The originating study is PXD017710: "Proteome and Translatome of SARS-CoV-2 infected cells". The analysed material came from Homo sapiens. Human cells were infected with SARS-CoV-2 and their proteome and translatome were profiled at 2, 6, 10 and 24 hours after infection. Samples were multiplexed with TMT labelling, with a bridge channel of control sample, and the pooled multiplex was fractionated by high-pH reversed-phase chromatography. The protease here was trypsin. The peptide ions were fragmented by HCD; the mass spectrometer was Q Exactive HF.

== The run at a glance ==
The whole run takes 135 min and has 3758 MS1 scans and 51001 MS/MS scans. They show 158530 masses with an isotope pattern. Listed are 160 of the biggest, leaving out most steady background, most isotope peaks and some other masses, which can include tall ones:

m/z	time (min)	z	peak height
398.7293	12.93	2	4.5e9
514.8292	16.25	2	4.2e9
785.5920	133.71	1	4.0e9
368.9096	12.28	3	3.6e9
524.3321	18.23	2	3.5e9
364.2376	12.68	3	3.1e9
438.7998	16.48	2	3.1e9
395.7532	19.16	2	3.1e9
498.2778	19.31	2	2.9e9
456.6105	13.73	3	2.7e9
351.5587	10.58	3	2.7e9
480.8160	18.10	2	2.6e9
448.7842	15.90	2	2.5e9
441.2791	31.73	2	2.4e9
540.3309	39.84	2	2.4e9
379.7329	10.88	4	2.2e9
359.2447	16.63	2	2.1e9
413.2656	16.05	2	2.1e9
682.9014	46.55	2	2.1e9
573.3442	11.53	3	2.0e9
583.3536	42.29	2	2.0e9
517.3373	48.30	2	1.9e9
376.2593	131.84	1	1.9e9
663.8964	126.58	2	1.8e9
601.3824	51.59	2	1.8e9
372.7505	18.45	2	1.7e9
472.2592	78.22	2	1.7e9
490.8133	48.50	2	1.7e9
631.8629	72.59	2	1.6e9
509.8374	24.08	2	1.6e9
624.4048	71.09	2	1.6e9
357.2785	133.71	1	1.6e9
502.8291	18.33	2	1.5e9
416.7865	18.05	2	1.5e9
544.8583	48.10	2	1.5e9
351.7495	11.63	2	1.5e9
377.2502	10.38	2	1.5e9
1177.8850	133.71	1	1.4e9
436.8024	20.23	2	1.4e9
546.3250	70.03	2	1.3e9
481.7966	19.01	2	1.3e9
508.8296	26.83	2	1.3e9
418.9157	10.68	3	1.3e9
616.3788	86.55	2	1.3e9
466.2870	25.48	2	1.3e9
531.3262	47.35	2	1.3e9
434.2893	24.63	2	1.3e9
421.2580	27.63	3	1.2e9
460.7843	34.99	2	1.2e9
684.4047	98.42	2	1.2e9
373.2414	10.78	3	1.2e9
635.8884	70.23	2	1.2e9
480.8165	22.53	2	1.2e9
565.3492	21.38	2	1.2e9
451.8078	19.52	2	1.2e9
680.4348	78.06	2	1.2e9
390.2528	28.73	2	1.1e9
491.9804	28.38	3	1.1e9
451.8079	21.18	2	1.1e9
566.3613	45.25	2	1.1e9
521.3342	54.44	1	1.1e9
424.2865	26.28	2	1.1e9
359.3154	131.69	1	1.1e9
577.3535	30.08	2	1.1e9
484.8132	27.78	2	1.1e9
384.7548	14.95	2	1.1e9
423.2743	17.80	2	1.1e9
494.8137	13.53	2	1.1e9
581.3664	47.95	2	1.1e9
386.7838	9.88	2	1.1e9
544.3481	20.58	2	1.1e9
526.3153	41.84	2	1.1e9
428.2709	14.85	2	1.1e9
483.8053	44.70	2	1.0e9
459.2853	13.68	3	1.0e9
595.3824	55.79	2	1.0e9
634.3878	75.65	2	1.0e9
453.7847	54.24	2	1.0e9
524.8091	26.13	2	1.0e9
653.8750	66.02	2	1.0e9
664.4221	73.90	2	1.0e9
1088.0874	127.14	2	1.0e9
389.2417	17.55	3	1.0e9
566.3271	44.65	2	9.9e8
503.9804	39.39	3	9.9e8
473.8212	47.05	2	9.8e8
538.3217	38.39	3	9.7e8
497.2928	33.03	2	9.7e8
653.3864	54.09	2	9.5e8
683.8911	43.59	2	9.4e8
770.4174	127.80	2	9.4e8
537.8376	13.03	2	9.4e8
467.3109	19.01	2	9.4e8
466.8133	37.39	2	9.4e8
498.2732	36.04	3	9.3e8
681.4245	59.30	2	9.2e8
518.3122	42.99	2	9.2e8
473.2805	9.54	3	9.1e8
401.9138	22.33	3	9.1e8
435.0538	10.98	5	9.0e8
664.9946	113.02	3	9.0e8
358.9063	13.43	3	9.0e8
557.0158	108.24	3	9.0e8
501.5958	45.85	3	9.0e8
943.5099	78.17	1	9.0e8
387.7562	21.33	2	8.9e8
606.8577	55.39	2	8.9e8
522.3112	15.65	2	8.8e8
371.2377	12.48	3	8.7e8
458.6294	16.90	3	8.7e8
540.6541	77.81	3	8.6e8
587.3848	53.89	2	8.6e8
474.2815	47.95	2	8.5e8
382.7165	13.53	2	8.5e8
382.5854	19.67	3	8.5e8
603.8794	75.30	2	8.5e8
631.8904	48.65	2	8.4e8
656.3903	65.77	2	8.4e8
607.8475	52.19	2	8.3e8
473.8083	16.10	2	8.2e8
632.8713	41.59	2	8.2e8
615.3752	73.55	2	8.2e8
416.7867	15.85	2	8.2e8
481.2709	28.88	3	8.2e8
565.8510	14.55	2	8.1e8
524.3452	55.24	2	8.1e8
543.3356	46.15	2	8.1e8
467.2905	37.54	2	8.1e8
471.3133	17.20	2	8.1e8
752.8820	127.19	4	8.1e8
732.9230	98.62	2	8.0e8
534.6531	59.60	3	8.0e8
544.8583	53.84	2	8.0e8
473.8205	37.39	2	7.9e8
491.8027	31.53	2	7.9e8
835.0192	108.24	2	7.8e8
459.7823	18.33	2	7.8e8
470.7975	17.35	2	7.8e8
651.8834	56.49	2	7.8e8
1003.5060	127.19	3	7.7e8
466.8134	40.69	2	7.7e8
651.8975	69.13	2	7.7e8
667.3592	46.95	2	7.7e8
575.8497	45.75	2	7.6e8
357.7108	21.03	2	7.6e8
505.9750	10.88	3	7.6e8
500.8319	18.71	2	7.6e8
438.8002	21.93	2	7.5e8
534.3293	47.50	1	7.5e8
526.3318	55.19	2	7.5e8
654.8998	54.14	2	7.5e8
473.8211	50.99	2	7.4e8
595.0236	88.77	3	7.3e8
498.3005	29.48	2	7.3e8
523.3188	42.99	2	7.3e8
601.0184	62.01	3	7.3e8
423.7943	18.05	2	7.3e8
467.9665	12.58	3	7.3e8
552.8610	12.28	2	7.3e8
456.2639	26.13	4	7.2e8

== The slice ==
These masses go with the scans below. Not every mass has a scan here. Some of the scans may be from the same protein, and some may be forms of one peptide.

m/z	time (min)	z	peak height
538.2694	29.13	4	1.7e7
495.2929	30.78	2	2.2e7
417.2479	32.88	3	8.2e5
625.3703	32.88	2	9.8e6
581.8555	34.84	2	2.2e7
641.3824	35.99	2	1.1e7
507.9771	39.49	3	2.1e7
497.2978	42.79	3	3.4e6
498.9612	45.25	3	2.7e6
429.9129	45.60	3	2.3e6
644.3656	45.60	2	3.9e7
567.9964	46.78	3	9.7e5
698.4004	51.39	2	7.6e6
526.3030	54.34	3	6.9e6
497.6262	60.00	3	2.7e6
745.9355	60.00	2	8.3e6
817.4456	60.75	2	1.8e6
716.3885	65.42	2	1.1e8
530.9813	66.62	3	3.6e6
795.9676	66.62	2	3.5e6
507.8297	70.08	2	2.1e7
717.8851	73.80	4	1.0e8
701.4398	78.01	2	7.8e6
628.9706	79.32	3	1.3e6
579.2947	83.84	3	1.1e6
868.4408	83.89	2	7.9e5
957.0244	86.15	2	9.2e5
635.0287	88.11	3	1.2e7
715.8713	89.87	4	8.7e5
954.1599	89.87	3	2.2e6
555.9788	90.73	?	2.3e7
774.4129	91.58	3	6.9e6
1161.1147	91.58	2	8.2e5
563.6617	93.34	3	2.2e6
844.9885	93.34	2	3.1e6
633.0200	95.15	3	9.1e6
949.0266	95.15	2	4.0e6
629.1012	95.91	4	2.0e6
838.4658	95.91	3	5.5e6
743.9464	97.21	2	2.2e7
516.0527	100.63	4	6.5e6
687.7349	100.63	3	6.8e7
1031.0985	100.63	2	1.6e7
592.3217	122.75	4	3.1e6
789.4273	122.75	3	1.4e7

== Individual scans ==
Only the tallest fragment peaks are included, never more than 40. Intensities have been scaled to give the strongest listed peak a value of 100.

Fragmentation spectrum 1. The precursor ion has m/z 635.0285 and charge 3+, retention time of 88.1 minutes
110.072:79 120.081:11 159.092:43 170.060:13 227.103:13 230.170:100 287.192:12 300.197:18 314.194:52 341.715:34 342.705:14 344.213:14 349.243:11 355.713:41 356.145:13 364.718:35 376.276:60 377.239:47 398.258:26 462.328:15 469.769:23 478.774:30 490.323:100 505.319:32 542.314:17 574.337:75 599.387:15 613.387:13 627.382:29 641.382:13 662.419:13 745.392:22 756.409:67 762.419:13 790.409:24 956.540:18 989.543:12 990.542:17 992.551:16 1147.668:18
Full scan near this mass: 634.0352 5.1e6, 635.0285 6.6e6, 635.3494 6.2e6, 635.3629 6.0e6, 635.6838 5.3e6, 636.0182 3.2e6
Suggested sequence: (tmt)-GGPTVDPEELFRK(tmt)
Est. probability: 0.99
Annotated peaks:
376.276 y(1)
1147.668 y(7)
574.337 y(7)++
287.192 b(1)
344.213 b(2)
542.314 b(4)
641.382 b(5)
756.409 b(6)
662.419 y(3)-NH3
613.387 a(5)
356.145 internal PEE
120.081 F immonium
230.170 whole tag

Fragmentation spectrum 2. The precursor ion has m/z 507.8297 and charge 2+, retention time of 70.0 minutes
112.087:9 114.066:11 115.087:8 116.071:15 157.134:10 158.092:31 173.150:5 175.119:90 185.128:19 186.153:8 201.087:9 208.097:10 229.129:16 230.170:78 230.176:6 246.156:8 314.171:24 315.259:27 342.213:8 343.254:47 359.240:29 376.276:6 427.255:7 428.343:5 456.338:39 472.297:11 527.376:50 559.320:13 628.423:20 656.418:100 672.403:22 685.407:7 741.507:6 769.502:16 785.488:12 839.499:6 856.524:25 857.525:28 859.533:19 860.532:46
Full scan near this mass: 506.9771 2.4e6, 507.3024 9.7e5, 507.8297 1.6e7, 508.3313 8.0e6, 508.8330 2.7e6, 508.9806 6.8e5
Suggested sequence: (tmt)-ILAEIAR
Est. probability: 0.65
Runners-up: (tmt)-LIAELAR (0.30)
The sequence fits with Ile and with Leu.
Annotated peaks under the best match:
175.119 y(1)
246.156 y(2)
359.240 y(3)
559.320 y(5)
672.403 y(6)
343.254 b(1)
456.338 b(2)
527.376 b(3)
656.418 b(4)
769.502 b(5)
158.092 y(1)-NH3
229.129 y(2)-NH3
342.213 y(3)-NH3
315.259 a(1)
428.343 a(2)
628.423 a(4)
741.507 a(5)
157.134 internal LA-CO
185.128 internal LA
201.087 internal AE
314.171 internal LAE
427.255 internal LAEI
112.087 R-NH3 immonium
230.170 whole tag

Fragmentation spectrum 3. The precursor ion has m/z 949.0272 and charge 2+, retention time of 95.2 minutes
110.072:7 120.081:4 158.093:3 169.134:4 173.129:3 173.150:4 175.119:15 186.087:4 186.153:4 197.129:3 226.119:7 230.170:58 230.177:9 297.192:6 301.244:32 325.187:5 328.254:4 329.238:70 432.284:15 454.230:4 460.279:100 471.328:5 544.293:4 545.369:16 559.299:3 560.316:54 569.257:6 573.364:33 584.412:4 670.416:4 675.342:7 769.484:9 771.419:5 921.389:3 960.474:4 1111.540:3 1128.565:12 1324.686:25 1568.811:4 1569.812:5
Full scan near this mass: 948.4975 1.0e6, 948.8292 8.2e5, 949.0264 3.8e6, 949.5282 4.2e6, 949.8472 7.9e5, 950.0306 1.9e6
Suggested sequence: (tmt)-VMIPVPAGVEDGQTVR
Est. probability: 0.99
Annotated peaks:
175.119 y(1)
560.316 y(5)
675.342 y(6)
960.474 y(9)
1128.565 y(11)
1324.686 y(13)
1568.811 y(15)
329.238 b(1)
460.279 b(2)
573.364 b(3)
670.416 b(4)
769.484 b(5)
158.093 y(1)-NH3
1111.540 y(11)-NH3
301.244 a(1)
432.284 a(2)
545.369 a(3)
169.134 internal PV-CO
186.087 internal GQ
197.129 internal PV
226.119 internal PAG
325.187 internal VPAG
454.230 internal PAGVE
569.257 internal PAGVED
230.170 whole tag
1569.812 y(15) iso1

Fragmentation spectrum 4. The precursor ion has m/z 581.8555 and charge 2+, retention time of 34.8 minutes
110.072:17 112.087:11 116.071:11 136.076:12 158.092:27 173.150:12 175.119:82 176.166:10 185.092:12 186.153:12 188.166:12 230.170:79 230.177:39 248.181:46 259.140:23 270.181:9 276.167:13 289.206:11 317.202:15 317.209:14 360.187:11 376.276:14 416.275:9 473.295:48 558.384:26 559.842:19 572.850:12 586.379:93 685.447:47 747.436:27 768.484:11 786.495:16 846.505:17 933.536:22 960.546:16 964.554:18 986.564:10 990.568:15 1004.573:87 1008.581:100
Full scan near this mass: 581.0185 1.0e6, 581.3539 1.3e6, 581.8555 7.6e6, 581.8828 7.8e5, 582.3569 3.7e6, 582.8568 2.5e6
Suggested sequence: (tmt)-SVGIVTTTR
Est. probability: 0.99
Annotated peaks:
175.119 y(1)
276.167 y(2)
747.436 y(7)
846.505 y(8)
317.202 b(1)
416.275 b(2)
473.295 b(3)
586.379 b(4)
685.447 b(5)
786.495 b(6)
158.092 y(1)-NH3
259.140 y(2)-NH3
360.187 y(3)-NH3
768.484 b(6)-H2O
289.206 a(1)
558.384 a(4)
572.850 precursor-H2O++
270.181 internal VGI
112.087 R-NH3 immonium
230.170 whole tag

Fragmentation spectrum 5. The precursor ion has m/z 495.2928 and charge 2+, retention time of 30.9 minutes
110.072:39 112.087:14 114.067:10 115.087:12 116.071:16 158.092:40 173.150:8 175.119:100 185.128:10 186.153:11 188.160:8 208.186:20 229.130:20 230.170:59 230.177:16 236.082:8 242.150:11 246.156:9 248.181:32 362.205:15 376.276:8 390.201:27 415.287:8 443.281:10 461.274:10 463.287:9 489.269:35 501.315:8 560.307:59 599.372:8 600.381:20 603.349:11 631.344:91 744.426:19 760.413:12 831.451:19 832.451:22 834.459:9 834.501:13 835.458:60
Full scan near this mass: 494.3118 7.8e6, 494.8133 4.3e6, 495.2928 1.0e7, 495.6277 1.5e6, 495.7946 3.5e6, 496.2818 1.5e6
Suggested sequence: (tmt)-C(cam)VAALAR
Est. probability: 0.99
Annotated peaks:
175.119 y(1)
246.156 y(2)
501.315 y(5)
600.381 y(6)
390.201 b(1)
489.269 b(2)
560.307 b(3)
631.344 b(4)
744.426 b(5)
158.092 y(1)-NH3
229.130 y(2)-NH3
362.205 a(1)
461.274 a(2)
603.349 a(4)
185.128 internal AL
242.150 internal VAA
112.087 R-NH3 immonium
230.170 whole tag

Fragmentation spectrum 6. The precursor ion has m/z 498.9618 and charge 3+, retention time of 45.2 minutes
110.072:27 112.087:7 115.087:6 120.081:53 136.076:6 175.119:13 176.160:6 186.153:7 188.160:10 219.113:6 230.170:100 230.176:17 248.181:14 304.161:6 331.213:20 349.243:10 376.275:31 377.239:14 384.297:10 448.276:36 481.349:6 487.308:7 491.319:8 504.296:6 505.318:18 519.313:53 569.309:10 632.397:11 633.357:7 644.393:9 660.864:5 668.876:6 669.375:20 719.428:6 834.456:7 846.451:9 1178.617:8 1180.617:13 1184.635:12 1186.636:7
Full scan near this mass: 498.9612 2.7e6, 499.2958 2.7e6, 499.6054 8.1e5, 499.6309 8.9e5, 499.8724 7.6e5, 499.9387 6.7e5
Suggested sequence: (tmt)-FAALSDREK(tmt)
Est. probability: 0.99
Annotated peaks:
376.275 y(1)
505.318 y(2)
331.213 y(3)++
377.239 b(1)
448.276 b(2)
519.313 b(3)
632.397 b(4)
719.428 b(5)
834.456 b(6)
487.308 y(2)-H2O
644.393 y(3)-NH3
846.451 y(5)-NH3
349.243 a(1)
491.319 a(3)
112.087 R-NH3 immonium
120.081 F immonium
230.170 whole tag

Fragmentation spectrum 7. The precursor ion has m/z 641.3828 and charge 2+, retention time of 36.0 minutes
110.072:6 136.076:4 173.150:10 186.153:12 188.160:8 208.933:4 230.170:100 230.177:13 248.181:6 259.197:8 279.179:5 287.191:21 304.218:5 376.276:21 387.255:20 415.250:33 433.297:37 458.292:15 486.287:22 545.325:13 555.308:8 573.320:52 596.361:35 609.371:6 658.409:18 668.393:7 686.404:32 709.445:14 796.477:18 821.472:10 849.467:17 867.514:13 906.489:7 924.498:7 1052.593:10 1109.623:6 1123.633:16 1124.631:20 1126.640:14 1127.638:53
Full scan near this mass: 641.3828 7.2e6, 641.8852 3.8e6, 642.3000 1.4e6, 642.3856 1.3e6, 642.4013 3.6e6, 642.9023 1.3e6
Suggested sequence: (tmt)-GQASLYGK(tmt)
Est. probability: 0.99
Annotated peaks:
376.276 y(1)
433.297 y(2)
596.361 y(3)
709.445 y(4)
796.477 y(5)
867.514 y(6)
287.191 b(1)
415.250 b(2)
486.287 b(3)
573.320 b(4)
686.404 b(5)
849.467 b(6)
906.489 b(7)
555.308 b(4)-H2O
668.393 b(5)-H2O
259.197 a(1)
387.255 a(2)
458.292 a(3)
545.325 a(4)
658.409 a(5)
821.472 a(6)
136.076 Y immonium
230.170 whole tag

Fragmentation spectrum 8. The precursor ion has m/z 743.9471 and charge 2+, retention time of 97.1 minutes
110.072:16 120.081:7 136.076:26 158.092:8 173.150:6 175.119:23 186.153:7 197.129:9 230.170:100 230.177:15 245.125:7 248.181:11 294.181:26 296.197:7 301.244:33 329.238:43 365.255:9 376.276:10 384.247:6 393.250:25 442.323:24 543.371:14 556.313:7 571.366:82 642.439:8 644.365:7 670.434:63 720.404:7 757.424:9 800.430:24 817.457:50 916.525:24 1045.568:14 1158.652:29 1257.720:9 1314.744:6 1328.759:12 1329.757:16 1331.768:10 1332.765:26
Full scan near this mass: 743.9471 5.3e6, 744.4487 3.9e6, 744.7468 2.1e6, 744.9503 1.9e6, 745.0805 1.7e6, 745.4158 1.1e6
Suggested sequence: (tmt)-VLEVPPVVYSR
Est. probability: 0.99
Annotated peaks:
175.119 y(1)
720.404 y(6)
817.457 y(7)
916.525 y(8)
1045.568 y(9)
1158.652 y(10)
329.238 b(1)
442.323 b(2)
571.366 b(3)
670.434 b(4)
158.092 y(1)-NH3
245.125 y(2)-NH3
800.430 y(7)-NH3
301.244 a(1)
543.371 a(3)
642.439 a(4)
197.129 internal VP
294.181 internal VPP
296.197 internal PVV
393.250 internal VPPV
556.313 internal PPVVY
136.076 Y immonium
230.170 whole tag

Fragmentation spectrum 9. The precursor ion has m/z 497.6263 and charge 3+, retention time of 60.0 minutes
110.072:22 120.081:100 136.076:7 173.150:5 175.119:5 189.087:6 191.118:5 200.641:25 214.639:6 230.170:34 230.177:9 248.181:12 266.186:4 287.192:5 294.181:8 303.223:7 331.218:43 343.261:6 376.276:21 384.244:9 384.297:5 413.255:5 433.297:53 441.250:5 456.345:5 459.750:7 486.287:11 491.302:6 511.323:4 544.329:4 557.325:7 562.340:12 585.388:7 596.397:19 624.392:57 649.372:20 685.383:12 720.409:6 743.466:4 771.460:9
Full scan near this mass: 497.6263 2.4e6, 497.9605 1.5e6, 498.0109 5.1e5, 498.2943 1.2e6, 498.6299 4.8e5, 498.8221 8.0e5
Suggested sequence: (tmt)-TPPVFASEGK(tmt)
Est. probability: 0.99
Annotated peaks:
376.276 y(1)
433.297 y(2)
562.340 y(3)
649.372 y(4)
720.409 y(5)
331.218 b(1)
624.392 b(4)
771.460 b(5)
544.329 y(3)-H2O
303.223 a(1)
596.397 a(4)
743.466 a(5)
294.181 internal PPV
441.250 internal PPVF
120.081 F immonium
230.170 whole tag

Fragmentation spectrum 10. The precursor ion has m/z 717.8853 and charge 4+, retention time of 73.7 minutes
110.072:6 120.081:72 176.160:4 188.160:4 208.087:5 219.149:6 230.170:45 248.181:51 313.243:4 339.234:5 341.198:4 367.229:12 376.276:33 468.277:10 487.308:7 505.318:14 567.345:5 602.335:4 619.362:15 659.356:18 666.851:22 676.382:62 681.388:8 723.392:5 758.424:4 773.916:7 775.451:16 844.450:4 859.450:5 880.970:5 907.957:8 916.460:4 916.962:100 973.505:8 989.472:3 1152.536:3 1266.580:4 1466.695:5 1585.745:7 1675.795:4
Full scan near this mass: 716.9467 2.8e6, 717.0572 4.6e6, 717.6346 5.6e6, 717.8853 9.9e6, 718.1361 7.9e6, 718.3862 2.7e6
Suggested sequence: not identified

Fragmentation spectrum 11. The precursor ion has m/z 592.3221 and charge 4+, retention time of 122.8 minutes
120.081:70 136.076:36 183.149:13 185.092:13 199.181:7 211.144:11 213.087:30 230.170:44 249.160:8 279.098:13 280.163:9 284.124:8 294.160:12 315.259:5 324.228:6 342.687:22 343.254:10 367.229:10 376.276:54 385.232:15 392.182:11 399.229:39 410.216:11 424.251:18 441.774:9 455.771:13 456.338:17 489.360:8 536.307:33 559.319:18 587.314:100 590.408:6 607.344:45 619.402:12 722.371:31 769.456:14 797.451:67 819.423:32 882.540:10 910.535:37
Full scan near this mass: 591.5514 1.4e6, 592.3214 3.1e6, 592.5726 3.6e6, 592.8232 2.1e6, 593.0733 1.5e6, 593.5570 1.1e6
Suggested sequence: (tmt)-HGYPLIIYDVFPDAC(cam)K(tmt)
Est. probability: 0.99
Annotated peaks:
376.276 y(1)
536.307 y(2)
607.344 y(3)
722.371 y(4)
819.423 y(5)
410.216 y(5)++
367.229 b(1)
424.251 b(2)
587.314 b(3)
294.160 b(3)++
342.687 b(4)++
797.451 b(5)
399.229 b(5)++
910.535 b(6)
455.771 b(6)++
559.319 a(3)
769.456 a(5)
882.540 a(6)
183.149 internal PL-CO
185.092 internal PD-CO
211.144 internal PL
213.087 internal PD
279.098 internal YD
284.124 internal PDA
324.228 internal PLI
392.182 internal IYD
120.081 F immonium
136.076 Y immonium
230.170 whole tag

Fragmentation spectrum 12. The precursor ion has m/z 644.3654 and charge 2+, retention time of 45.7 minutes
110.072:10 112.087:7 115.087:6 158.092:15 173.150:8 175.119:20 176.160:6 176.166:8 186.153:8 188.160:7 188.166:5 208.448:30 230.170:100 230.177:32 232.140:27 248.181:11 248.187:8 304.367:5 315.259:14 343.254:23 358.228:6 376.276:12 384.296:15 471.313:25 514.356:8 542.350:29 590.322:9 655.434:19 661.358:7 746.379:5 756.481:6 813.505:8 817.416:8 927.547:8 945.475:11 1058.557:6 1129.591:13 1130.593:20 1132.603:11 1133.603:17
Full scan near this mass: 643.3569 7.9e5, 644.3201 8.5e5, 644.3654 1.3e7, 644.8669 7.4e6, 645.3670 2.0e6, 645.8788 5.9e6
Suggested sequence: (tmt)-LQALTGNEGR
Est. probability: 0.99
Annotated peaks:
175.119 y(1)
232.140 y(2)
746.379 y(7)
817.416 y(8)
945.475 y(9)
343.254 b(1)
471.313 b(2)
542.350 b(3)
655.434 b(4)
756.481 b(5)
813.505 b(6)
927.547 b(7)
158.092 y(1)-NH3
315.259 a(1)
514.356 a(3)
112.087 R-NH3 immonium
230.170 whole tag

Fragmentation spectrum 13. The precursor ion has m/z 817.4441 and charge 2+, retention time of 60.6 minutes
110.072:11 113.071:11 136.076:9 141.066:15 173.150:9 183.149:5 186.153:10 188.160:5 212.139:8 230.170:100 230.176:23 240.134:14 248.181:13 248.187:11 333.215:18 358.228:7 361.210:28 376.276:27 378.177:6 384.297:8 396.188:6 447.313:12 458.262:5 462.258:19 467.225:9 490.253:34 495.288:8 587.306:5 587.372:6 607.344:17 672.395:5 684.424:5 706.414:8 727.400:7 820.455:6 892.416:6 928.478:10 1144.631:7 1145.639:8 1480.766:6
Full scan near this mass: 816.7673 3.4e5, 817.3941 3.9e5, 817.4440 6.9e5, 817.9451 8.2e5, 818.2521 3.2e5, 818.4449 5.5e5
Suggested sequence: (tmt)-MEPLNNVC(cam)AK(tmt)
Est. probability: 0.99
Annotated peaks:
376.276 y(1)
447.313 y(2)
607.344 y(3)
706.414 y(4)
820.455 y(5)
1144.631 y(8)
361.210 b(1)
490.253 b(2)
587.306 b(3)
928.478 b(6)
333.215 a(1)
462.258 a(2)
230.170 whole tag
1145.639 y(8) iso1

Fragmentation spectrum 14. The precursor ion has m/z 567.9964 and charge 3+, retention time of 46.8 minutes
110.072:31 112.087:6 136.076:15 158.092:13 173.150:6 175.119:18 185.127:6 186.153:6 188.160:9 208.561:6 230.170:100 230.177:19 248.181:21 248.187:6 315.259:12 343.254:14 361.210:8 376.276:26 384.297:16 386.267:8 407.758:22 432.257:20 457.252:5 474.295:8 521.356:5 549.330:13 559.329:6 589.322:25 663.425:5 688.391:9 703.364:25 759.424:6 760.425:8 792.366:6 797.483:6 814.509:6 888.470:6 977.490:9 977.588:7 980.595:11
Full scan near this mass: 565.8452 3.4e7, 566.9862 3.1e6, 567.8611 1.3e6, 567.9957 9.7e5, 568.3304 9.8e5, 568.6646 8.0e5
Suggested sequence: (tmt)-MIDVAEPGQRK(tmt)
Est. probability: 0.99
Annotated peaks:
376.276 y(1)
814.509 y(5)
407.758 y(5)++
361.210 b(1)
474.295 b(2)
589.322 b(3)
688.391 b(4)
759.424 b(5)
888.470 b(6)
797.483 y(5)-NH3
112.087 R-NH3 immonium
230.170 whole tag

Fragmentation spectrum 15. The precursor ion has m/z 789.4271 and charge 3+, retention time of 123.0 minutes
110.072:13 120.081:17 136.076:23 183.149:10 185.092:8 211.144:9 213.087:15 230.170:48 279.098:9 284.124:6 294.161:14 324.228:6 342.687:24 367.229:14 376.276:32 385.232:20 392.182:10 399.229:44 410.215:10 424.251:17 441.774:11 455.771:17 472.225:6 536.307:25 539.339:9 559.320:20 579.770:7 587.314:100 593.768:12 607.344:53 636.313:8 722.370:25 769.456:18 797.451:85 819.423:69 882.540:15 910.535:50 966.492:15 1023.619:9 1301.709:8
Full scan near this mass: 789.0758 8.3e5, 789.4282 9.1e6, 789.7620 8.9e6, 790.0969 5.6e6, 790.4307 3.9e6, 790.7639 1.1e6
The same neutral mass as scan 11, at another charge and at about the same time. Shared peaks include that scan's b(6), b(6)++, y(1), y(2), y(3), y(4), y(5) and y(5)++.
Suggested sequence: (tmt)-HGYPLIIYDVFPDAC(cam)K(tmt)
Est. probability: 0.99
Annotated peaks:
376.276 y(1)
536.307 y(2)
607.344 y(3)
722.370 y(4)
819.423 y(5)
410.215 y(5)++
966.492 y(6)
367.229 b(1)
424.251 b(2)
587.314 b(3)
294.161 b(3)++
342.687 b(4)++
797.451 b(5)
399.229 b(5)++
910.535 b(6)
455.771 b(6)++
1023.619 b(7)
1301.709 b(9)
559.320 a(3)
769.456 a(5)
882.540 a(6)
183.149 internal PL-CO
185.092 internal PD-CO
211.144 internal PL
213.087 internal PD
279.098 internal YD
284.124 internal PDA
324.228 internal PLI
392.182 internal IYD
110.072 H immonium
120.081 F immonium
136.076 Y immonium
230.170 whole tag

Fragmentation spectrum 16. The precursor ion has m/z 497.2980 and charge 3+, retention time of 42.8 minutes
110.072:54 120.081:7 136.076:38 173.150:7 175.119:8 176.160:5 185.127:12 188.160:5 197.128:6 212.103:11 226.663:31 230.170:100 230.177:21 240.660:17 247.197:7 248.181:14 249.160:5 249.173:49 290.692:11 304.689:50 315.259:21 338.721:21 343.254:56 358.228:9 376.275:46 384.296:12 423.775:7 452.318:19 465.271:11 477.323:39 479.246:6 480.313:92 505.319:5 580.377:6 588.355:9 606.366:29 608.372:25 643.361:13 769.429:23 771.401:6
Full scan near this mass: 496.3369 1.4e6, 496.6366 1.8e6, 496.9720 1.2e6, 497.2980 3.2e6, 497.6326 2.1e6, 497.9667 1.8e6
Suggested sequence: (tmt)-LHQLYETK(tmt)
Est. probability: 0.99
Annotated peaks:
376.275 y(1)
477.323 y(2)
606.366 y(3)
769.429 y(4)
343.254 b(1)
480.313 b(2)
240.660 b(2)++
608.372 b(3)
304.689 b(3)++
588.355 y(3)-H2O
315.259 a(1)
452.318 a(2)
580.377 a(3)
110.072 H immonium
136.076 Y immonium
230.170 whole tag

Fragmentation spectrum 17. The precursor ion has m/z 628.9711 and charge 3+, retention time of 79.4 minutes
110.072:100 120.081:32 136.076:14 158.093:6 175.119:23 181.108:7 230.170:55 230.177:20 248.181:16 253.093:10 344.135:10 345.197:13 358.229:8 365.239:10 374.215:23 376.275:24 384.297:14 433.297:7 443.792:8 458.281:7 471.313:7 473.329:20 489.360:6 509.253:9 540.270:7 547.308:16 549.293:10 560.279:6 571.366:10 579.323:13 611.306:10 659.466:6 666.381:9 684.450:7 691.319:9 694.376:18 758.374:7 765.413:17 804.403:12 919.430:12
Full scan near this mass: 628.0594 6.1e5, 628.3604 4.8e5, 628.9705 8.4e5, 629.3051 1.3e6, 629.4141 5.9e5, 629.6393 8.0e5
Suggested sequence: (tmt)-YM(ox)AFAHDLMADAQR
Est. probability: 0.99
Annotated peaks:
175.119 y(1)
374.215 y(3)
560.279 y(5)
691.319 y(6)
804.403 y(7)
919.430 y(8)
540.270 b(2)
611.306 b(3)
758.374 b(4)
158.093 y(1)-NH3
547.308 b(3)-CH4SO
694.376 b(4)-CH4SO
765.413 b(5)-CH4SO
365.239 a(1)
253.093 internal HD
110.072 H immonium
120.081 F immonium
136.076 Y immonium
230.170 whole tag

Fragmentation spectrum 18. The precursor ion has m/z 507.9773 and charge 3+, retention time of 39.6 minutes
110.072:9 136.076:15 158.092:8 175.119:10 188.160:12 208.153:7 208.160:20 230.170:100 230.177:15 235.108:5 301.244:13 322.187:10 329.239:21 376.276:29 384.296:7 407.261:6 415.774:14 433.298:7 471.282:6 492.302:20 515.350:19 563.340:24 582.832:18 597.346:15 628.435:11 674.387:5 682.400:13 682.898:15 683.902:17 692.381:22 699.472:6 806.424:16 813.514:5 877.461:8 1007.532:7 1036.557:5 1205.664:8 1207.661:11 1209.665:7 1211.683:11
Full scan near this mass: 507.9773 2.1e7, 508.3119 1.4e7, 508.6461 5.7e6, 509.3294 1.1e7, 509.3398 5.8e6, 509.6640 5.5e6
Suggested sequence: (tmt)-VYAENAIRK(tmt)
Est. probability: 0.99
Annotated peaks:
376.276 y(1)
415.774 y(5)++
597.346 y(8)++
329.239 b(1)
492.302 b(2)
563.340 b(3)
692.381 b(4)
806.424 b(5)
877.461 b(6)
515.350 y(2)-NH3
628.435 y(3)-NH3
699.472 y(4)-NH3
813.514 y(5)-NH3
407.261 y(5)-NH3++
301.244 a(1)
235.108 internal YA
136.076 Y immonium
230.170 whole tag

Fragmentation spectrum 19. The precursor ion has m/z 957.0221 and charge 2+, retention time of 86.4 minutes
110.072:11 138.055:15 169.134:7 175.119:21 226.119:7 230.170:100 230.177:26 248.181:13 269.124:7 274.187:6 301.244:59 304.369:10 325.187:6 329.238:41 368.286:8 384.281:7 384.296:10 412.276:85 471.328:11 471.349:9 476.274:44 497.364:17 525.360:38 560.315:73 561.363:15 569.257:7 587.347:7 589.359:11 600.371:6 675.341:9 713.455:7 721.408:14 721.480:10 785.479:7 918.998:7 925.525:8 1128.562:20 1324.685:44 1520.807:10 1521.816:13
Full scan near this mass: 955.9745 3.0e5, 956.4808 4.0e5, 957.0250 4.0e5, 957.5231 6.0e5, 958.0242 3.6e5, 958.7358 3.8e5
Relative to scan 3, the neutral mass is about 15.99 Da heavier. The peaks in common include that scan's b(1), y(1), y(5), y(6), y(11) and y(13). Moved by the same mass: scan 3's b(2) to 476.274, b(3) to 589.359, b(5) to 785.479.
Suggested sequence: (tmt)-VM(ox)IPVPAGVEDGQTVR
Est. probability: 0.99
Annotated peaks:
175.119 y(1)
274.187 y(2)
560.315 y(5)
675.341 y(6)
1128.562 y(11)
1324.685 y(13)
329.238 b(1)
476.274 b(2)
589.359 b(3)
785.479 b(5)
412.276 b(2)-CH4SO
525.360 b(3)-CH4SO
721.480 b(5)-CH4SO
1520.807 b(13)-H2O
301.244 a(1)
561.363 a(3)
226.119 internal PAG
325.187 internal VPAG
569.257 internal PAGVED
230.170 whole tag
1521.816 b(13)-H2O iso1

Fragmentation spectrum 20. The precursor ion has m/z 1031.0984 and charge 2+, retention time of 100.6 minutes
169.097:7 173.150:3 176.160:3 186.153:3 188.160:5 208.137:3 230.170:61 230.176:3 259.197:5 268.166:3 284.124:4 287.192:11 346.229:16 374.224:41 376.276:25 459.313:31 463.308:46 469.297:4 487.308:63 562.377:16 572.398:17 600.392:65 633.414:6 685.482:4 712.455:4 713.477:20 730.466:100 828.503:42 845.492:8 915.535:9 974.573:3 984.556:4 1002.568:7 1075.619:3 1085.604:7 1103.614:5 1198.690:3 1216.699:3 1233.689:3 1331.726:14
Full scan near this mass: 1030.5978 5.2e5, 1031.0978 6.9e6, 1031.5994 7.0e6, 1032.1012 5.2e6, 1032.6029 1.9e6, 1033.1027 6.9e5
Suggested sequence: (tmt)-GSLLIDSSTIDPAVSK(tmt)
Est. probability: 0.99
Annotated peaks:
376.276 y(1)
463.308 y(2)
562.377 y(3)
633.414 y(4)
730.466 y(5)
845.492 y(6)
1233.689 y(10)
287.192 b(1)
374.224 b(2)
487.308 b(3)
600.392 b(4)
713.477 b(5)
828.503 b(6)
915.535 b(7)
1002.568 b(8)
1103.614 b(9)
1216.699 b(10)
1331.726 b(11)
712.455 y(5)-H2O
469.297 b(3)-H2O
984.556 b(8)-H2O
1085.604 b(9)-H2O
1198.690 b(10)-H2O
259.197 a(1)
346.229 a(2)
459.313 a(3)
572.398 a(4)
685.482 a(5)
974.573 a(8)
1075.619 a(9)
169.097 internal PA
268.166 internal PAV
284.124 internal DPA
230.170 whole tag

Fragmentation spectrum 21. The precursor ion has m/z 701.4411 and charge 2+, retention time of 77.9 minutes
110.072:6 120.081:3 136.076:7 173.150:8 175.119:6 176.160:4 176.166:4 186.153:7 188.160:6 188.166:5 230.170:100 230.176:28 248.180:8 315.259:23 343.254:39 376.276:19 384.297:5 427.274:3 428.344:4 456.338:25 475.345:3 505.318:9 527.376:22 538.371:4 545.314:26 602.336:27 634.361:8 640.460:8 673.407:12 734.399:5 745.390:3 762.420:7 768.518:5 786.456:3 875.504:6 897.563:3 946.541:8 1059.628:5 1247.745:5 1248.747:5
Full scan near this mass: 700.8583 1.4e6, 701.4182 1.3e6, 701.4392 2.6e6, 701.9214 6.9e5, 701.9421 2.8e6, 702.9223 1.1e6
Suggested sequence: (tmt)-LLALQEEK(tmt)
Est. probability: 0.99
Annotated peaks:
376.276 y(1)
505.318 y(2)
634.361 y(3)
762.420 y(4)
875.504 y(5)
946.541 y(6)
1059.628 y(7)
343.254 b(1)
456.338 b(2)
527.376 b(3)
640.460 b(4)
768.518 b(5)
897.563 b(6)
745.390 y(4)-NH3
315.259 a(1)
428.344 a(2)
230.170 whole tag

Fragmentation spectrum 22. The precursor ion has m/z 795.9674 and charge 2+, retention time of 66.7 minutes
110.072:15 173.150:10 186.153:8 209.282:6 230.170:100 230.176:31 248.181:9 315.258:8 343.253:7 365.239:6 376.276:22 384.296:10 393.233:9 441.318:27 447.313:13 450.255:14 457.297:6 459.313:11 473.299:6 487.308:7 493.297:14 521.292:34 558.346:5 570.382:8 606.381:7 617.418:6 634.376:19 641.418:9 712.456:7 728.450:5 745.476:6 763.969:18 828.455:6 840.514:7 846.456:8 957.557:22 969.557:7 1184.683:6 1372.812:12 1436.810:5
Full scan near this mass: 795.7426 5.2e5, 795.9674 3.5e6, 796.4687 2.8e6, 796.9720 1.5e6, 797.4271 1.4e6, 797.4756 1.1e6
Suggested sequence: (tmt)-YGALPDQGIAK(tmt)
Est. probability: 0.99
Annotated peaks:
376.276 y(1)
447.313 y(2)
617.418 y(4)
745.476 y(5)
957.557 y(7)
393.233 b(1)
450.255 b(2)
521.292 b(3)
634.376 b(4)
846.456 b(6)
728.450 y(5)-NH3
365.239 a(1)
493.297 a(3)
606.381 a(4)
230.170 whole tag

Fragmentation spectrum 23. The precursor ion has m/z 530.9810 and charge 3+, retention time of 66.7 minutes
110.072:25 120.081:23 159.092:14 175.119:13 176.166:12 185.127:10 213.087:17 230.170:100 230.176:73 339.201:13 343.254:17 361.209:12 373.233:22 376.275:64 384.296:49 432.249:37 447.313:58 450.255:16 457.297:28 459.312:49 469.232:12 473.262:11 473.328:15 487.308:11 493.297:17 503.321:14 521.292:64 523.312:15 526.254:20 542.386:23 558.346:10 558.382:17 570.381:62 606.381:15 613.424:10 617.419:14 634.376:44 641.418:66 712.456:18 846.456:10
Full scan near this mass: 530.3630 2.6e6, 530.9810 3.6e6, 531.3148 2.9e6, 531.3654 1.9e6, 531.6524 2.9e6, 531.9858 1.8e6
Same neutral mass as scan 22, in a different charge state and at about the same time. The peaks in common include that scan's b(2), b(3), b(4), b(6), y(1), y(2) and y(4).
Suggested sequence: (tmt)-YGALPDQGIAK(tmt)
Est. probability: 0.99
Annotated peaks:
376.275 y(1)
447.313 y(2)
617.419 y(4)
450.255 b(2)
521.292 b(3)
634.376 b(4)
846.456 b(6)
542.386 y(3)-H2O
432.249 b(2)-H2O
493.297 a(3)
606.381 a(4)
339.201 internal GALP
230.170 whole tag

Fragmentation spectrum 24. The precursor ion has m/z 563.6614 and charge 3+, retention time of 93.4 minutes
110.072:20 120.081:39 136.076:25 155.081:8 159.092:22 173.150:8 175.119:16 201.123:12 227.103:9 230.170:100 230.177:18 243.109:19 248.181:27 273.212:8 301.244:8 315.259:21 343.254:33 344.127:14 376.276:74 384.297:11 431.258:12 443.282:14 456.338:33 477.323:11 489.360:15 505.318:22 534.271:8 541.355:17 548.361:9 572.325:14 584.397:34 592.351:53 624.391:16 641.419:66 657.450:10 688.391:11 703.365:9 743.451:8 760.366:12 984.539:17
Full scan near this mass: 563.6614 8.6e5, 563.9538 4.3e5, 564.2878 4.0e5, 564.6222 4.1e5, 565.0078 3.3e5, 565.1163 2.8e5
Suggested sequence: (tmt)-LLQGPMDISEK(tmt)
Est. probability: 0.99
Annotated peaks:
376.276 y(1)
505.318 y(2)
592.351 y(3)
343.254 b(1)
456.338 b(2)
584.397 b(3)
641.419 b(4)
984.539 b(7)
624.391 b(4)-NH3
315.259 a(1)
155.081 internal GP
201.123 internal IS
344.127 internal PMD
230.170 whole tag

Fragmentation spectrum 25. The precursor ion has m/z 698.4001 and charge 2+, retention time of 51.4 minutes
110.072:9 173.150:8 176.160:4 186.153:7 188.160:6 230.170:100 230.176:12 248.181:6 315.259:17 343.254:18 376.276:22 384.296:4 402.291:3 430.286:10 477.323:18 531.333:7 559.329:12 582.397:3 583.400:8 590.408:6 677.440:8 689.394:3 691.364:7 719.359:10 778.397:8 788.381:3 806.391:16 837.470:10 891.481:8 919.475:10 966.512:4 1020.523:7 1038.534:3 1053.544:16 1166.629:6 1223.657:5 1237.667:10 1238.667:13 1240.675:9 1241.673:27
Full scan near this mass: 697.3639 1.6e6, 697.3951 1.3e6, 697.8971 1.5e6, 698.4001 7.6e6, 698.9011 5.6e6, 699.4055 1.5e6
Suggested sequence: (tmt)-LSEC(cam)SLTK(tmt)
Est. probability: 0.99
Annotated peaks:
376.276 y(1)
477.323 y(2)
590.408 y(3)
677.440 y(4)
837.470 y(5)
966.512 y(6)
1053.544 y(7)
343.254 b(1)
430.286 b(2)
559.329 b(3)
719.359 b(4)
806.391 b(5)
919.475 b(6)
1020.523 b(7)
788.381 b(5)-H2O
315.259 a(1)
402.291 a(2)
531.333 a(3)
691.364 a(4)
778.397 a(5)
891.481 a(6)
689.394 precursor-H2O++
230.170 whole tag

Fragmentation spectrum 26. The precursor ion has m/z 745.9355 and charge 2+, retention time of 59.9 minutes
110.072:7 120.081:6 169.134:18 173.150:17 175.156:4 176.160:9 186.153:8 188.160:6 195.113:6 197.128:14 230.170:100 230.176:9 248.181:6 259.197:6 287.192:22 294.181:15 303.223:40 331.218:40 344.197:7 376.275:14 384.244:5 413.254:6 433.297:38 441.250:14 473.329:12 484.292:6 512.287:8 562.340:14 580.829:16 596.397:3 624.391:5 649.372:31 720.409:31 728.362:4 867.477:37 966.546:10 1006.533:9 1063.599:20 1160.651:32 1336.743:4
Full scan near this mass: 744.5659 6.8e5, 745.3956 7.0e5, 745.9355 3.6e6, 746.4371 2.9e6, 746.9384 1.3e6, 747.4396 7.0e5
The same neutral mass as scan 9, at another charge and at about the same time. The peaks in common include scan 9's b(1), b(4), y(1), y(2), y(3), y(4) and y(5).
Suggested sequence: (tmt)-TPPVFASEGK(tmt)
Est. probability: 0.99
Annotated peaks:
376.275 y(1)
433.297 y(2)
562.340 y(3)
649.372 y(4)
720.409 y(5)
867.477 y(6)
966.546 y(7)
1063.599 y(8)
1160.651 y(9)
580.829 y(9)++
331.218 b(1)
624.391 b(4)
303.223 a(1)
596.397 a(4)
169.134 internal PV-CO
195.113 internal PP
197.128 internal PV
294.181 internal PPV
344.197 internal PVF
441.250 internal PPVF
512.287 internal PPVFA
120.081 F immonium
230.170 whole tag

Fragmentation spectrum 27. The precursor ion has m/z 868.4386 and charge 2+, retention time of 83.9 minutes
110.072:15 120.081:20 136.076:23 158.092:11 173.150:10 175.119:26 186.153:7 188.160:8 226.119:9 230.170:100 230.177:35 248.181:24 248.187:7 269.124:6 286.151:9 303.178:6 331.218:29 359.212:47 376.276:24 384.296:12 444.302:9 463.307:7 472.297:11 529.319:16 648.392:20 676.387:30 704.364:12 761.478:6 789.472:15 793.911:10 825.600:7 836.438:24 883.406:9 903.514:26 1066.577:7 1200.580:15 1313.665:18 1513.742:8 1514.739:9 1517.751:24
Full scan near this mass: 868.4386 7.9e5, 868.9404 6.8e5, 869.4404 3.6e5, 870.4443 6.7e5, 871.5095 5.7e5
Suggested sequence: (tmt)-EIGFINYYGM(ox)QR
Est. probability: 0.99
Annotated peaks:
175.119 y(1)
303.178 y(2)
359.212 b(1)
472.297 b(2)
529.319 b(3)
676.387 b(4)
789.472 b(5)
903.514 b(6)
1066.577 b(7)
158.092 y(1)-NH3
286.151 y(2)-NH3
883.406 y(7)-CH4SO
1200.580 y(10)-CH4SO
1313.665 y(11)-CH4SO
331.218 a(1)
444.302 a(2)
648.392 a(4)
761.478 a(5)
836.438 precursor-CH4SO++
120.081 F immonium
136.076 Y immonium
230.170 whole tag

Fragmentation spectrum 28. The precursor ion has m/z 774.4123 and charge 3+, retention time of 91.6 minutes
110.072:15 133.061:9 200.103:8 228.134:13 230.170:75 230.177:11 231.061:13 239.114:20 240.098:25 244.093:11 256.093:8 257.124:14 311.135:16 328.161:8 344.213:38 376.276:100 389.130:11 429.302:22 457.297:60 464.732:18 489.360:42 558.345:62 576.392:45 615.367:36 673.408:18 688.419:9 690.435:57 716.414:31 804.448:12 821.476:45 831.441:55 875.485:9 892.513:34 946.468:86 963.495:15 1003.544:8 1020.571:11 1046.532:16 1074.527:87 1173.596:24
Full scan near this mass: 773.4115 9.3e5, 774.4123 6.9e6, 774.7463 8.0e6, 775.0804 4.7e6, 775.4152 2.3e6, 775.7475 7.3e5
Suggested sequence: (tmt)-NITGTDDQVQQAMNSLK(tmt)
Est. probability: 0.99
Annotated peaks:
376.276 y(1)
489.360 y(2)
576.392 y(3)
690.435 y(4)
821.476 y(5)
892.513 y(6)
1020.571 y(7)
344.213 b(1)
457.297 b(2)
558.345 b(3)
615.367 b(4)
716.414 b(5)
831.441 b(6)
946.468 b(7)
1074.527 b(8)
1173.596 b(9)
673.408 y(4)-NH3
804.448 y(5)-NH3
875.485 y(6)-NH3
1003.544 y(7)-NH3
429.302 a(2)
688.419 a(5)
1046.532 a(8)
200.103 internal QA
228.134 internal QV
231.061 internal DD
244.093 internal DQ
257.124 internal QQ
328.161 internal QQA
389.130 internal GTDD
230.170 whole tag

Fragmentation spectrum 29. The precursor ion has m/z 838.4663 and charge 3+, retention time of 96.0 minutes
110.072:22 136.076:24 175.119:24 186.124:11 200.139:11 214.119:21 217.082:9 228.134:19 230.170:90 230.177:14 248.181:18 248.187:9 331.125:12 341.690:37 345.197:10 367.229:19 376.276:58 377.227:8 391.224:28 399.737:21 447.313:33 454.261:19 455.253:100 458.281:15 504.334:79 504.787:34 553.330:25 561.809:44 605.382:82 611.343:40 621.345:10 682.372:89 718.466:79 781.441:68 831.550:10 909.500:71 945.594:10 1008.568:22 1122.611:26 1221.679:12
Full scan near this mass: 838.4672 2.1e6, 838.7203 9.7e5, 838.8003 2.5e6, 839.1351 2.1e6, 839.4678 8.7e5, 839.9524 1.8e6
Suggested sequence: (tmt)-HSVEVQVNVMSENILTGAK(tmt)
Est. probability: 0.99
Annotated peaks:
376.276 y(1)
447.313 y(2)
504.334 y(3)
605.382 y(4)
718.466 y(5)
831.550 y(6)
945.594 y(7)
367.229 b(1)
454.261 b(2)
553.330 b(3)
682.372 b(4)
341.690 b(4)++
781.441 b(5)
391.224 b(5)++
909.500 b(6)
455.253 b(6)++
1008.568 b(7)
504.787 b(7)++
1122.611 b(8)
561.809 b(8)++
1221.679 b(9)
611.343 b(9)++
186.124 internal VN-CO
200.139 internal VQ-CO
214.119 internal VN
217.082 internal SE
228.134 internal VQ
331.125 internal SEN
110.072 H immonium
230.170 whole tag

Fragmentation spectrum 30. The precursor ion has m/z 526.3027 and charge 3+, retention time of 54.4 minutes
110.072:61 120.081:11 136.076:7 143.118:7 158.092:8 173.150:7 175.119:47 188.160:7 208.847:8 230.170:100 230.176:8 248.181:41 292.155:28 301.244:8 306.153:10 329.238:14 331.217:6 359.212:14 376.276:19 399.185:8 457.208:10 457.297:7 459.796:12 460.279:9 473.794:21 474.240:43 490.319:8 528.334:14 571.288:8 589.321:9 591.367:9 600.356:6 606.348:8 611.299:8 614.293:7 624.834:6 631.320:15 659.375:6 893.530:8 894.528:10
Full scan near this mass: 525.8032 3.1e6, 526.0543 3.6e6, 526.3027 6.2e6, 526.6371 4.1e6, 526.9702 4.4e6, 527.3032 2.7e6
Suggested sequence: (tmt)-VMEK(tmt)PPFDR
Est. probability: 0.99
Annotated peaks:
175.119 y(1)
631.320 y(5)
624.834 y(8)++
329.238 b(1)
460.279 b(2)
589.321 b(3)
473.794 b(4)++
158.092 y(1)-NH3
614.293 y(5)-NH3
301.244 a(1)
457.208 internal PPFD
120.081 F immonium
230.170 whole tag

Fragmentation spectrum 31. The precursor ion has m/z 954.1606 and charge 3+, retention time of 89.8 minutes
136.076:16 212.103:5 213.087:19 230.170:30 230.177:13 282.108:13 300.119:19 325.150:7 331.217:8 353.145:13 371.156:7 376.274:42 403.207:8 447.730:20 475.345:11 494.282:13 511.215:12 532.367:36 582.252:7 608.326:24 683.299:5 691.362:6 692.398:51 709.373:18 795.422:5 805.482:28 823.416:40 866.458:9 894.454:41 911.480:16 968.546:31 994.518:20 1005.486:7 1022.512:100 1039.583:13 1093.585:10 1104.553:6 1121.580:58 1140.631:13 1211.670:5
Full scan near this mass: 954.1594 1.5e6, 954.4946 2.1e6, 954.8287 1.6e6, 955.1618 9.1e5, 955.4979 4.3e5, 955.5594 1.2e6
Suggested sequence: (tmt)-TYNTNAQVPDSAGTATAYLC(cam)GVK(tmt)
Est. probability: 0.99
Annotated peaks:
376.274 y(1)
475.345 y(2)
532.367 y(3)
692.398 y(4)
805.482 y(5)
968.546 y(6)
1039.583 y(7)
1140.631 y(8)
1211.670 y(9)
331.217 b(1)
494.282 b(2)
608.326 b(3)
709.373 b(4)
823.416 b(5)
894.454 b(6)
1022.512 b(7)
1121.580 b(8)
691.362 b(4)-H2O
1005.486 b(7)-NH3
1104.553 b(8)-NH3
795.422 a(5)
866.458 a(6)
994.518 a(7)
1093.585 a(8)
213.087 internal PD
282.108 internal PDS-H2O
300.119 internal PDS
371.156 internal PDSA
136.076 Y immonium
230.170 whole tag

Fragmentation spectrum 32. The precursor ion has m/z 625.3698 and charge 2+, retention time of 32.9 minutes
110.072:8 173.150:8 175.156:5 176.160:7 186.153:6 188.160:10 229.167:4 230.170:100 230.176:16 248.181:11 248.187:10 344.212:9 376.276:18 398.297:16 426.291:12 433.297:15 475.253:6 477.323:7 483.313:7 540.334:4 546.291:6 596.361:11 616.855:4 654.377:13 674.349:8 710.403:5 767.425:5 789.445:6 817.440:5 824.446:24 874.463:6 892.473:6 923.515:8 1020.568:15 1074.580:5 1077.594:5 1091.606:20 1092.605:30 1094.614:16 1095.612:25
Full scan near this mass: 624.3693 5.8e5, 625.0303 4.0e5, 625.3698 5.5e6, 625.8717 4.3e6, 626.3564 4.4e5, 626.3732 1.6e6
Suggested sequence: (tmt)-NMAQVTK(tmt)
Est. probability: 0.90
Annotated peaks:
376.276 y(1)
477.323 y(2)
344.212 b(1)
475.253 b(2)
546.291 b(3)
674.349 b(4)
874.463 b(6)
616.855 precursor-NH3++
230.170 whole tag
Likely co-fragmented peptide: (tmt)-PVGGNYGK(tmt)/2 at m/z 625.37, with b(2) 426.291, y(2) 433.297, b(3) 483.313, b(4) 540.334, y(3) 596.361, b(5) 654.377, y(4) 710.403, y(5) 767.425, b(6) 817.440, y(6) 824.446, y(7) 923.515

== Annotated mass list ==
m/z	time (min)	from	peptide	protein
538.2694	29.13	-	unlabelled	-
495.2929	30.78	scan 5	(tmt)-C(cam)VAALAR	ACOT7 (or a close relative)
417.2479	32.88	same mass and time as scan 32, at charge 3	(tmt)-NMAQVTK(tmt)	CHMP1A
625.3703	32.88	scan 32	(tmt)-NMAQVTK(tmt)	CHMP1A
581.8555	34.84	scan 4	(tmt)-SVGIVTTTR	ALPL
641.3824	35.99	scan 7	(tmt)-GQASLYGK(tmt)	SMARCC1
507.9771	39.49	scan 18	(tmt)-VYAENAIRK(tmt)	CHMP1A
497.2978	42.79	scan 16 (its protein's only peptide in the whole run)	(tmt)-LHQLYETK(tmt)	CCDC186 (rests on one peptide)
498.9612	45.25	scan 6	(tmt)-FAALSDREK(tmt)	ANKZF1
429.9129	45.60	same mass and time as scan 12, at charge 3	(tmt)-LQALTGNEGR	CIAPIN1
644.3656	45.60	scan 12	(tmt)-LQALTGNEGR	CIAPIN1
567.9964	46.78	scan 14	(tmt)-MIDVAEPGQRK(tmt)	PUM1
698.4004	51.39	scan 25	(tmt)-LSEC(cam)SLTK(tmt)	PUS7
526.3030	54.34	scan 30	(tmt)-VMEK(tmt)PPFDR	ARHGAP18
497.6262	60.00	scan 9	(tmt)-TPPVFASEGK(tmt)	PUS7
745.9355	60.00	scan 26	(tmt)-TPPVFASEGK(tmt)	PUS7
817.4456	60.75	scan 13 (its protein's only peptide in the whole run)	(tmt)-MEPLNNVC(cam)AK(tmt)	CLCC1 (rests on one peptide)
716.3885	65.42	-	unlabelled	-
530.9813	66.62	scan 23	(tmt)-YGALPDQGIAK(tmt)	IGBP1
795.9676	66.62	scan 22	(tmt)-YGALPDQGIAK(tmt)	IGBP1
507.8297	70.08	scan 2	(tmt)-ILAEIAR (I or L uncertain)	CIAPIN1 (or a close relative)
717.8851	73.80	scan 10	unlabelled	-
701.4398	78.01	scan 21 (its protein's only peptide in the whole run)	(tmt)-LLALQEEK(tmt)	GPS2 (rests on one peptide)
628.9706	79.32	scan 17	(tmt)-YM(ox)AFAHDLMADAQR	ARSA
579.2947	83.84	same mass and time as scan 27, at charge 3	(tmt)-EIGFINYYGM(ox)QR	PUS7
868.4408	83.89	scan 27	(tmt)-EIGFINYYGM(ox)QR	PUS7
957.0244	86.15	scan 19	(tmt)-VM(ox)IPVPAGVEDGQTVR	DNAJA3
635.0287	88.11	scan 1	(tmt)-GGPTVDPEELFRK(tmt)	DNAJA3
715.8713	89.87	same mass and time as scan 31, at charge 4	(tmt)-TYNTNAQVPDSAGTATAYLC(cam)GVK(tmt)	ALPL
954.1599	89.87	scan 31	(tmt)-TYNTNAQVPDSAGTATAYLC(cam)GVK(tmt)	ALPL
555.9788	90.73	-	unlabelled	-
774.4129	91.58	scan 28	(tmt)-NITGTDDQVQQAMNSLK(tmt)	PUS7
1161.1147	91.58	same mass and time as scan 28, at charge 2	(tmt)-NITGTDDQVQQAMNSLK(tmt)	PUS7
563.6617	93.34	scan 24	(tmt)-LLQGPMDISEK(tmt)	ANKZF1
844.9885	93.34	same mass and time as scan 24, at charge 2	(tmt)-LLQGPMDISEK(tmt)	ANKZF1
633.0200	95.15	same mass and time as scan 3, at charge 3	(tmt)-VMIPVPAGVEDGQTVR	DNAJA3
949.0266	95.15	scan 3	(tmt)-VMIPVPAGVEDGQTVR	DNAJA3
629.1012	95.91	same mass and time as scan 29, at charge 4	(tmt)-HSVEVQVNVMSENILTGAK(tmt)	ACOT7
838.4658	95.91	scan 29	(tmt)-HSVEVQVNVMSENILTGAK(tmt)	ACOT7
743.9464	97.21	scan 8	(tmt)-VLEVPPVVYSR	ACOT7
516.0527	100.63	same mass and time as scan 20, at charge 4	(tmt)-GSLLIDSSTIDPAVSK(tmt)	HIBADH
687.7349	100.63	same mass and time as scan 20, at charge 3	(tmt)-GSLLIDSSTIDPAVSK(tmt)	HIBADH
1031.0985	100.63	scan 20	(tmt)-GSLLIDSSTIDPAVSK(tmt)	HIBADH
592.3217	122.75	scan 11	(tmt)-HGYPLIIYDVFPDAC(cam)K(tmt)	HIBADH
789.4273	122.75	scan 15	(tmt)-HGYPLIIYDVFPDAC(cam)K(tmt)	HIBADH

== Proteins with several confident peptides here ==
- Scans 1, 3 and 19: 2 peptides of DnaJ homolog subfamily A member 3, mitochondrial (DNAJA3, Q96EY1). These scans cover residues 176-188 and 304-319 of its 480 residues.
- Scans 2 and 12: 2 peptides of Anamorsin (CIAPIN1, Q6FI81). These scans cover residues 32-41 and 79-85 of its 312 residues. 1 of the peptides could also come from a close relative.
- Scans 4 and 31: 2 peptides of Alkaline phosphatase, tissue-nonspecific isozyme (ALPL, P05186). These scans cover residues 100-122 and 160-168 of its 524 residues.
- Scans 5, 8 and 29: 3 peptides of Cytosolic acyl coenzyme A thioester hydrolase (ACOT7, O00154). These scans cover residues 100-106, 134-152 and 173-183 of its 380 residues. 1 of the peptides could also come from a close relative.
- Scans 6 and 24: 2 peptides of tRNA endonuclease ANKZF1 (ANKZF1, Q9H8Y5). These scans cover residues 61-71 and 649-657 of its 726 residues.
- Scans 9, 25, 26, 27 and 28: 4 peptides of Pseudouridylate synthase 7 homolog (PUS7, Q96PZ0). These scans cover residues 35-42, 351-379 and 610-619 of its 661 residues.
- Scans 11, 15 and 20: 2 peptides of 3-hydroxyisobutyrate dehydrogenase, mitochondrial (HIBADH, P31937). These scans cover residues 61-76 and 126-141 of its 336 residues.
- Scans 18 and 32: 2 peptides of Charged multivesicular body protein 1a (CHMP1A, Q9HD42). These scans cover residues 47-55 and 88-94 of its 196 residues.